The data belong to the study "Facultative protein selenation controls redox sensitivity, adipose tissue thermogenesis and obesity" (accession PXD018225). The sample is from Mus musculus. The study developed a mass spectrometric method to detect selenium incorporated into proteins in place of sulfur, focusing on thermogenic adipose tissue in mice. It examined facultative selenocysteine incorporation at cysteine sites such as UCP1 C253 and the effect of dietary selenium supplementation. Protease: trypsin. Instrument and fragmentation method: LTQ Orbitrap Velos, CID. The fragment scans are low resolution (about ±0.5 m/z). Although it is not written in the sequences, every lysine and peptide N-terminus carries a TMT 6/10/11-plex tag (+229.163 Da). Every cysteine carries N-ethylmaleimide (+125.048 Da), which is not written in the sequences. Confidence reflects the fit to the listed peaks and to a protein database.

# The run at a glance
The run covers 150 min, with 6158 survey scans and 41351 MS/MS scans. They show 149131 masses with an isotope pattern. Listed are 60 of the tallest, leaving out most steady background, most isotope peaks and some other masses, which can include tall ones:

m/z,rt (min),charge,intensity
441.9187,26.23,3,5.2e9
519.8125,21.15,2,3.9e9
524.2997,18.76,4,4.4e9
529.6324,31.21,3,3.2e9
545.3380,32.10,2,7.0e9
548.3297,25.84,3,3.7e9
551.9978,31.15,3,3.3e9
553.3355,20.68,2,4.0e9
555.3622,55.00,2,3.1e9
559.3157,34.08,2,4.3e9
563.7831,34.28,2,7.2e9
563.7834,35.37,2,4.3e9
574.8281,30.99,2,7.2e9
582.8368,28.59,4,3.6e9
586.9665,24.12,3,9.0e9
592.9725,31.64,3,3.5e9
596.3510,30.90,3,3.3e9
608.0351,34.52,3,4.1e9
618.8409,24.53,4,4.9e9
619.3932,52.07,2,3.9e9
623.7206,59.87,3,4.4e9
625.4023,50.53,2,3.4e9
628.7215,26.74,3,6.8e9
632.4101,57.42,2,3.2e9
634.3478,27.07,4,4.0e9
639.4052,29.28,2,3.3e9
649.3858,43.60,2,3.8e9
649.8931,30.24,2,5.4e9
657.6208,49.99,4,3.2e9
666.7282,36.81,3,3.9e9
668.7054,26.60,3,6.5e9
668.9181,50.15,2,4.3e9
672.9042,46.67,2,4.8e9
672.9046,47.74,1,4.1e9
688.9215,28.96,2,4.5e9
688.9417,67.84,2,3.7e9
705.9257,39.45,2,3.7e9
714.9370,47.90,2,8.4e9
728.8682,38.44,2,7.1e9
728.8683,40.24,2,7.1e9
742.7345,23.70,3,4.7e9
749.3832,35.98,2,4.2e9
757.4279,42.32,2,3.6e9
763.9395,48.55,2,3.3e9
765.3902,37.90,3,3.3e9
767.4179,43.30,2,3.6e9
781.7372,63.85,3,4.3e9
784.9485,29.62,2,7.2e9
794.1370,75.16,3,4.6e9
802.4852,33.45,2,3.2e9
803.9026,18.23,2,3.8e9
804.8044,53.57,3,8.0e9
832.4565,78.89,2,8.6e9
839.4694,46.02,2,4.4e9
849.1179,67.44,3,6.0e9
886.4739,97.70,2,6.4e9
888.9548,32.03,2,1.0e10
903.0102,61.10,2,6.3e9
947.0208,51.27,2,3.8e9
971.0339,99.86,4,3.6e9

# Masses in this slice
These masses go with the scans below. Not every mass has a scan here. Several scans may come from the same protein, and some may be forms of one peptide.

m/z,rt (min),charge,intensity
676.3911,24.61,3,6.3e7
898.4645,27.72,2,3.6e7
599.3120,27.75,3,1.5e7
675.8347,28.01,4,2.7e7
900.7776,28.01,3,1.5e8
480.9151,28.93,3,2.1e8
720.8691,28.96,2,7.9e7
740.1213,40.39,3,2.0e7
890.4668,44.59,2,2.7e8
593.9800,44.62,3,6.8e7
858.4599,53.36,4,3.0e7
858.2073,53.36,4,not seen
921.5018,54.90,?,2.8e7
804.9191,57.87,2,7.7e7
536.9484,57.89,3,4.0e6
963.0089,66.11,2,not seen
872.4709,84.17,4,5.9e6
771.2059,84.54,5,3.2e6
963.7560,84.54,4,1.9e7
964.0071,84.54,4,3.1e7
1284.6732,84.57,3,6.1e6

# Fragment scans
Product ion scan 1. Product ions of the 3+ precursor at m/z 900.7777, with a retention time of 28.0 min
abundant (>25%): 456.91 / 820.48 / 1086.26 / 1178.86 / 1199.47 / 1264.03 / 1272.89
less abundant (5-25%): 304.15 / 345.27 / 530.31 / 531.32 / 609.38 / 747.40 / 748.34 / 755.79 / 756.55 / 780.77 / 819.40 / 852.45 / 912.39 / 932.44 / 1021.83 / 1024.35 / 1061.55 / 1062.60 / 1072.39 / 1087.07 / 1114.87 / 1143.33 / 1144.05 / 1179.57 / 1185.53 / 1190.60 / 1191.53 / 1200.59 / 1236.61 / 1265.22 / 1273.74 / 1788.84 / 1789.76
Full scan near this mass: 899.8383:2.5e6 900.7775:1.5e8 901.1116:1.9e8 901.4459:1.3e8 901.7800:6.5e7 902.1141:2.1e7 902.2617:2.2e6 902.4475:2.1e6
ID: DAGFQALEEQNQVEPREPEER
Assignment confidence: 99%
Labelled peaks: 304.15 [y2], 345.27 [b1], 456.91 [y7++], 530.31 [y4], 531.32 [y4 iso1], 755.79 [y12++], 780.77 [b12++], 819.40 [b6], 820.48 [y13++], 912.39 [y7], 932.44 [b7 or y15-H2O++], 1021.83 [b16++], 1024.35 [y8-NH3], 1061.55 [b8], 1062.60 [b8 iso1], 1086.26 [b17++], 1114.87 [y18++], 1143.33 [y19++], 1178.86 [y20++], 1190.60 [b9], 1191.53 [b9 iso1], 1199.47 [b19++], 1264.03 [b20++], 1788.84 [b14], 1789.76 [b14 iso1]

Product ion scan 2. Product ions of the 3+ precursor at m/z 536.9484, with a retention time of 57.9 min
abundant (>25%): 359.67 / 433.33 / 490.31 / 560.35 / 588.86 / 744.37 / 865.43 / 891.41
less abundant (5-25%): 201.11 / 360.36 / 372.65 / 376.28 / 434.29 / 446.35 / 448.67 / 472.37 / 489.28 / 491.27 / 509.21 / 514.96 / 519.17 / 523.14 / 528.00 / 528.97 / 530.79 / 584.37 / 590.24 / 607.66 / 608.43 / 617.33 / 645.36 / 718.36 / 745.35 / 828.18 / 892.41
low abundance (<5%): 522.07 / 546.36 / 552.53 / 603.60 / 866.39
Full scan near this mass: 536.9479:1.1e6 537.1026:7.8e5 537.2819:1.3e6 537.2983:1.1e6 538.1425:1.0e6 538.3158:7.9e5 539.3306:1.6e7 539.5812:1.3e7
ID: DNWVFCGGK
Assignment confidence: 99%
Labelled peaks: 359.67 [y4++], 372.65 [b4++], 376.28 [y1], 433.33 [y2], 434.29 [y2 iso1], 446.35 [b5++], 472.37 [y3-H2O], 490.31 [y3], 491.27 [y3 iso1], 560.35 [b6++], 588.86 [b7++], 617.33 [a3 or b8++], 645.36 [b3], 718.36 [y4], 744.37 [b4], 745.35 [b4 iso1], 865.43 [y5], 866.39 [y5 iso1], 891.41 [b5], 892.41 [b5 iso1]

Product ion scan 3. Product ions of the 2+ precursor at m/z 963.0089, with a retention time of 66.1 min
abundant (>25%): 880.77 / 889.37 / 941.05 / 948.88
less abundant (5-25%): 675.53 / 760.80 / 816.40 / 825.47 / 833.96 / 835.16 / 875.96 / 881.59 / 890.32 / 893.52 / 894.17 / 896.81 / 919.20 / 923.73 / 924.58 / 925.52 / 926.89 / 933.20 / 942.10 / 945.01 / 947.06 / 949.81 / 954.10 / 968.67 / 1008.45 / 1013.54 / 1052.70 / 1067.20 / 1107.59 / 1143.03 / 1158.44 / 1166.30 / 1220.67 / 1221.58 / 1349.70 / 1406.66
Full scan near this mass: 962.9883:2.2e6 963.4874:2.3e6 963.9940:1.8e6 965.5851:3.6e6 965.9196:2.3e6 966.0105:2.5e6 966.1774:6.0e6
ID: no reliable match

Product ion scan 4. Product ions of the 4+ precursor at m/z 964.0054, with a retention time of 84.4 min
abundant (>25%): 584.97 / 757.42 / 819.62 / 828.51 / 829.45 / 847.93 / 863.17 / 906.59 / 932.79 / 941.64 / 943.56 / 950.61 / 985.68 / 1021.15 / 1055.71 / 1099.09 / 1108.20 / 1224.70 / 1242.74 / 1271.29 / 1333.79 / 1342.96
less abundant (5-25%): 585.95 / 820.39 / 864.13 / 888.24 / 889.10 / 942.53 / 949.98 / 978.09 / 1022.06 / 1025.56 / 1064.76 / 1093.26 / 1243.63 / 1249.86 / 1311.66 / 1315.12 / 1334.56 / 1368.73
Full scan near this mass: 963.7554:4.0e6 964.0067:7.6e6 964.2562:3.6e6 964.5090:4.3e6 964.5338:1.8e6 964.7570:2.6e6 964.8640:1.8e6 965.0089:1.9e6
ID: CSLVAPVSLSGPSDGSAASSSPDASVPSLPGANKR as its M+1 isotope
Assignment confidence: 40%
Close rivals: none of these - 60%
Labelled peaks: 584.97 [y9++], 757.42 [b4], 819.62 [y14++], 828.51 [b5], 829.45 [b5 iso1], 847.93 [y25+++], 863.17 [y15++ or b15++], 906.59 [y16++ or b16++], 943.56 [y28+++], 949.98 [y17++], 985.68 [y18++], 1021.15 [y19++ or b19++], 1055.71 [b20-H2O++ or y20-H2O++], 1064.76 [y20++ or b20++], 1093.26 [y21++], 1099.09 [b21-H2O++], 1108.20 [b21++], 1224.70 [b9], 1242.74 [y24++], 1249.86 [b24++ or y10-H2O], 1271.29 [y25++], 1311.66 [b10], 1315.12 [y26++], 1333.79 [b26-H2O++], 1342.96 [b26++], 1368.73 [b11]

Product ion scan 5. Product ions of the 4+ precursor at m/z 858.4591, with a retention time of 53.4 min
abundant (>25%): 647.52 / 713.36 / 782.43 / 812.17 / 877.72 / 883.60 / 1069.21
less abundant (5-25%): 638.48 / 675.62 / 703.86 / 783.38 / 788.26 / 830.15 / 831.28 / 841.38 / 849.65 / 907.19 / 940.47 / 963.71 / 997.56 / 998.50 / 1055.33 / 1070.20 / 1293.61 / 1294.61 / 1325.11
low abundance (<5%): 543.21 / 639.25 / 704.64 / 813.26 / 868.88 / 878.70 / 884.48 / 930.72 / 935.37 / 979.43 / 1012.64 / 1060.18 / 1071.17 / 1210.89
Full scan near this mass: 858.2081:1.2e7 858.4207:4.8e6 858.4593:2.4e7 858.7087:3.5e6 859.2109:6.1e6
ID: ALLGTVNGGPQHWHDGPGIPQAGGTPAAPSALR as its M+1 isotope
Assignment confidence: 90%
Labelled peaks: 543.21 [y5], 647.52 [y14++], 675.62 [b18+++], 703.86 [y15++], 713.36 [b19+++], 782.43 [y8], 783.38 [y8 iso1], 788.26 [b21+++], 849.65 [b14++], 883.60 [y9 or b25+++], 907.19 [b15++], 940.47 [y10], 979.43 [y11-H2O], 997.56 [y11], 998.50 [y11 iso1], 1060.18 [b19-H2O++], 1069.21 [b19++], 1293.61 [y14], 1294.61 [y14 iso1]

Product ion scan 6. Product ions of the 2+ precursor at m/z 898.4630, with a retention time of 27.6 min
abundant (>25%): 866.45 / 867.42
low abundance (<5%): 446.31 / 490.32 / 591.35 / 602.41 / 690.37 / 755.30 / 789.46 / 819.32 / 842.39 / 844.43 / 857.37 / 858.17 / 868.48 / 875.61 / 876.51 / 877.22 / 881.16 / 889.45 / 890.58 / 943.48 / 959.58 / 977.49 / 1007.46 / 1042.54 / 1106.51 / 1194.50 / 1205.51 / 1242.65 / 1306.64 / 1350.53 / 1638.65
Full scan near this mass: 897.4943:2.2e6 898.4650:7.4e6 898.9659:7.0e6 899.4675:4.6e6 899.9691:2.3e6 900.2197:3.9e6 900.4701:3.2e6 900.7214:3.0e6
ID: METVVTSPM(ox)EGTIR
Assignment confidence: 90%
Labelled peaks: 446.31 [y4], 591.35 [b3], 690.37 [b4], 789.46 [b5], 977.49 [b7], 1007.46 [y9], 1106.51 [y10], 1306.64 [y12]

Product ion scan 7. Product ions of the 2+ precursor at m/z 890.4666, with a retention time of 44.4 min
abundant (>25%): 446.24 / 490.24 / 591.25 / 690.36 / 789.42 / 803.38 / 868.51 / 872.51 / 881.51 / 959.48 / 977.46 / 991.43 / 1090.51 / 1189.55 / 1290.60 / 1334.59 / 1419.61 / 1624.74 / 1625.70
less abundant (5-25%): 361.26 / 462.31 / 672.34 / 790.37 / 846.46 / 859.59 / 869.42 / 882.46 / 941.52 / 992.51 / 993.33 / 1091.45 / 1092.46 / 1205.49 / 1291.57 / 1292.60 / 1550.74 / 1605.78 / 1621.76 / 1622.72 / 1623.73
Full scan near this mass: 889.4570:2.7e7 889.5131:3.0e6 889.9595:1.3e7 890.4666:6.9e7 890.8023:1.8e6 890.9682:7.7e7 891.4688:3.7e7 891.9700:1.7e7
Compared with scan 6, the neutral mass is about 15.99 Da lighter. Shared peaks include that scan's b3, b4, b5, b7 and y4. Moved by the same mass: scan 6's y9 to 991.43, y10 to 1090.51, y12 to 1290.60.
ID: METVVTSPMEGTIR
Assignment confidence: 99%
Labelled peaks: 361.26 [b1], 446.24 [y4], 462.31 [a2], 490.24 [b2], 591.25 [b3], 672.34 [b4-H2O], 690.36 [b4], 789.42 [b5], 790.37 [b5 iso1], 803.38 [y7], 872.51 [b6-H2O], 881.51 [precursor-H2O++], 959.48 [b7-H2O], 977.46 [b7], 991.43 [y9], 992.51 [y9 iso1], 1090.51 [y10], 1091.45 [y10 iso1], 1189.55 [y11], 1205.49 [b9], 1290.60 [y12], 1291.57 [y12 iso1], 1334.59 [b10], 1419.61 [y13], 1605.78 [b13]

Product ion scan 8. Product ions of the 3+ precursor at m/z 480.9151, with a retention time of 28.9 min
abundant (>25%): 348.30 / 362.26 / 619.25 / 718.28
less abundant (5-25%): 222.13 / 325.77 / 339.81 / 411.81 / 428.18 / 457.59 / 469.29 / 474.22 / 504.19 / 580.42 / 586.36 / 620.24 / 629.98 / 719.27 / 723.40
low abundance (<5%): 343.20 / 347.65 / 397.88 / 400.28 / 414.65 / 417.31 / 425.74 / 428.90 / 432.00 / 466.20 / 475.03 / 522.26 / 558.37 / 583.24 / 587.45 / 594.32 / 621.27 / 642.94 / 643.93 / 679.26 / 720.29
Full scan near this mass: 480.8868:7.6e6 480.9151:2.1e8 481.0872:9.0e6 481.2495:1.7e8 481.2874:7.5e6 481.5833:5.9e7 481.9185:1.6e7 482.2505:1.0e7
ID: LGWHVDCTR
Assignment confidence: 99%
Labelled peaks: 343.20 [b1], 348.30 [y7+++], 362.26 [b4++], 400.28 [b2], 411.81 [b5++], 428.18 [y6++], 469.29 [b6++], 504.19 [y3], 558.37 [a3], 586.36 [b3], 587.45 [b3 iso1], 619.25 [y4], 620.24 [y4 iso1], 718.28 [y5], 719.27 [y5 iso1], 723.40 [b4]

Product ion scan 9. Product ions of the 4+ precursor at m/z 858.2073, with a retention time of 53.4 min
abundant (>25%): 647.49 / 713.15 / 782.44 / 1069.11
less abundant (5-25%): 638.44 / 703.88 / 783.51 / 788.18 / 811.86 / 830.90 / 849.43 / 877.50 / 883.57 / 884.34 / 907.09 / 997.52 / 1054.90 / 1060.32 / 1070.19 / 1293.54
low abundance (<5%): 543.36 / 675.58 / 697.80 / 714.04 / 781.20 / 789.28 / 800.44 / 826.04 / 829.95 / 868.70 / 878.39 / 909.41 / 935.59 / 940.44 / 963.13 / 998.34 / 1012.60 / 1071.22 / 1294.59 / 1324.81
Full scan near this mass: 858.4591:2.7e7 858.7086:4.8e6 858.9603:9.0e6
ID: ALLGTVNGGPQHWHDGPGIPQAGGTPAAPSALR
Assignment confidence: 90%
Labelled peaks: 543.36 [y5], 647.49 [y14++], 703.88 [y15++], 713.15 [b19+++], 782.44 [y8], 783.51 [y8 iso1], 788.18 [b21+++], 800.44 [y18-H2O++], 811.86 [b22+++], 830.90 [b23+++], 849.43 [b14++], 883.57 [y9], 907.09 [b15++], 940.44 [y10], 997.52 [y11], 998.34 [y11 iso1], 1069.11 [b19++], 1293.54 [y14], 1294.59 [y14 iso1], 1324.81 [b25++]

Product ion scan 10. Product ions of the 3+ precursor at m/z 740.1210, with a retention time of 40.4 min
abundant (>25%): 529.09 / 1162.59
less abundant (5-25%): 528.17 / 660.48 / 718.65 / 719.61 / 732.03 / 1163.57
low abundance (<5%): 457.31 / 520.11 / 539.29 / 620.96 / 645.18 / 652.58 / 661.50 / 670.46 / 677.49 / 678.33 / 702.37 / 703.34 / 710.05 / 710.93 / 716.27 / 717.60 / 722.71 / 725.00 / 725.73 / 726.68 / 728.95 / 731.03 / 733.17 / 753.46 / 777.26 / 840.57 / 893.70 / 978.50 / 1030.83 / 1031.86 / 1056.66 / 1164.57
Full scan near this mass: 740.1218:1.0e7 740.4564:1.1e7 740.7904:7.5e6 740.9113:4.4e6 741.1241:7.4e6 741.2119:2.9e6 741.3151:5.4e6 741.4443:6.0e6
ID: QIKLDPSPQTIYK
Assignment confidence: 90%
Labelled peaks: 529.09 [b5++], 539.29 [y2], 753.46 [y4], 840.57 [b11++], 978.50 [y6], 1056.66 [b5], 1162.59 [y8], 1163.57 [y8 iso1]

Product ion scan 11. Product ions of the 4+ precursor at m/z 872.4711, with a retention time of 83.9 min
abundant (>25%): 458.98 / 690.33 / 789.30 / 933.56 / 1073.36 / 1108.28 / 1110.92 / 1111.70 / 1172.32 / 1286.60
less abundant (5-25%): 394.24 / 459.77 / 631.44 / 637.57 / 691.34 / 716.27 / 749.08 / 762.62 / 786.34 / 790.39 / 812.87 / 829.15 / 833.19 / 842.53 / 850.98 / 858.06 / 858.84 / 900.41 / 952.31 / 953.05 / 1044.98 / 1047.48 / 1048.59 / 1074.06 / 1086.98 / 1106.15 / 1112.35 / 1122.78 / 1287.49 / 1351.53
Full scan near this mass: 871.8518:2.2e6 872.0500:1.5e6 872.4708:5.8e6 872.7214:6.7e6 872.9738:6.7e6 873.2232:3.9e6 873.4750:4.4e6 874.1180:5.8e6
ID: DTEDVPMILVGNKCDLEDERVVGK
Assignment confidence: 90%
Labelled peaks: 394.24 [y5++], 458.98 [y6++], 631.44 [y4], 637.57 [y9++], 690.33 [b4], 691.34 [b4 iso1], 789.30 [b5], 790.39 [b5 iso1], 900.41 [y19+++], 933.56 [y20+++], 953.05 [b20+++], 1044.98 [y13++], 1073.36 [y14++], 1122.78 [y15++], 1286.60 [b18++]

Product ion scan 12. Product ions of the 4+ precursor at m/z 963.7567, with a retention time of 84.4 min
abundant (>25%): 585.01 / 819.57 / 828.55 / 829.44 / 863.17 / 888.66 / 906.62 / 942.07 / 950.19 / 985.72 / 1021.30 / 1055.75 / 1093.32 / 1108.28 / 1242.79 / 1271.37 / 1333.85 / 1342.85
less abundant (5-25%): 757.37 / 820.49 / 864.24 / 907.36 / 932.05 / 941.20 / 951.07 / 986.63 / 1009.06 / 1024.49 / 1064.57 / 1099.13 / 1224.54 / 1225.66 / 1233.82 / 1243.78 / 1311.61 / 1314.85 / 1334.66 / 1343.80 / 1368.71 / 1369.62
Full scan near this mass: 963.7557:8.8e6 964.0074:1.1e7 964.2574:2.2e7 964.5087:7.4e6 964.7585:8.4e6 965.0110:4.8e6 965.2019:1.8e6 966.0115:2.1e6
ID: CSLVAPVSLSGPSDGSAASSSPDASVPSLPGANKR
Assignment confidence: 90%
Labelled peaks: 585.01 [y9++], 757.37 [b4], 819.57 [y14++], 828.55 [b5], 829.44 [b5 iso1], 863.17 [y15++ or b15++], 906.62 [y16++ or b16++], 907.36 [b6-H2O], 942.07 [b17++], 950.19 [y17++], 985.72 [y18++], 1009.06 [y30+++], 1021.30 [y19++ or b19++], 1024.49 [b7], 1055.75 [b20-H2O++ or y20-H2O++], 1064.57 [y20++ or b20++], 1093.32 [y21++], 1099.13 [b21-H2O++], 1108.28 [b21++], 1224.54 [b9], 1225.66 [b9 iso1], 1233.82 [y24-H2O++], 1242.79 [y24++], 1271.37 [y25++], 1311.61 [b10], 1314.85 [y26++], 1333.85 [b26-H2O++], 1342.85 [b26++], 1368.71 [b11], 1369.62 [b11 iso1]

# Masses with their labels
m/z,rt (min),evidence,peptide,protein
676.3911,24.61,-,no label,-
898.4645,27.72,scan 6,METVVTSPM(ox)EGTIR,Pc
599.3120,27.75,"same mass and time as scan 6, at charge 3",METVVTSPM(ox)EGTIR,Pc
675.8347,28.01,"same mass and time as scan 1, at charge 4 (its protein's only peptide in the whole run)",DAGFQALEEQNQVEPREPEER,Golim4 (rests on one peptide)
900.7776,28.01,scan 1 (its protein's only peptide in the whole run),DAGFQALEEQNQVEPREPEER,Golim4 (rests on one peptide)
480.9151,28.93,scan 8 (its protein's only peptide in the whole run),LGWHVDCTR,Paqr9 (rests on one peptide)
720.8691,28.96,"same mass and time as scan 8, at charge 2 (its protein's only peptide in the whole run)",LGWHVDCTR,Paqr9 (rests on one peptide)
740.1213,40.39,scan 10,QIKLDPSPQTIYK,Eif4g2
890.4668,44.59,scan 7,METVVTSPMEGTIR,Pc
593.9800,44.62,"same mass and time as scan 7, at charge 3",METVVTSPMEGTIR,Pc
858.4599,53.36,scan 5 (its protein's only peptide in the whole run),ALLGTVNGGPQHWHDGPGIPQAGGTPAAPSALR as its M+1 isotope,Slc39a1 (rests on one peptide)
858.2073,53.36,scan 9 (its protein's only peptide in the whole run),ALLGTVNGGPQHWHDGPGIPQAGGTPAAPSALR,Slc39a1 (rests on one peptide)
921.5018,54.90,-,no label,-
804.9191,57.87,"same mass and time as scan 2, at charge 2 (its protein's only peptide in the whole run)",DNWVFCGGK,Fam3c (rests on one peptide)
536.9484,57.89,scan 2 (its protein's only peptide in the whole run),DNWVFCGGK,Fam3c (rests on one peptide)
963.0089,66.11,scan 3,no label,-
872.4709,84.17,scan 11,DTEDVPMILVGNKCDLEDERVVGK,Rap1a
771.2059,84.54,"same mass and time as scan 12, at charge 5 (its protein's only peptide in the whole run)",CSLVAPVSLSGPSDGSAASSSPDASVPSLPGANKR,Spats2 (rests on one peptide)
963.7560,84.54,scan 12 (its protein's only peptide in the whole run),CSLVAPVSLSGPSDGSAASSSPDASVPSLPGANKR,Spats2 (rests on one peptide)
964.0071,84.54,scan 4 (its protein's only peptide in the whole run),CSLVAPVSLSGPSDGSAASSSPDASVPSLPGANKR as its M+1 isotope (only a guess),"Spats2, if the peptide is right (rests on one peptide)"
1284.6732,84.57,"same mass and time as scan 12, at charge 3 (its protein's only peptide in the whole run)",CSLVAPVSLSGPSDGSAASSSPDASVPSLPGANKR,Spats2 (rests on one peptide)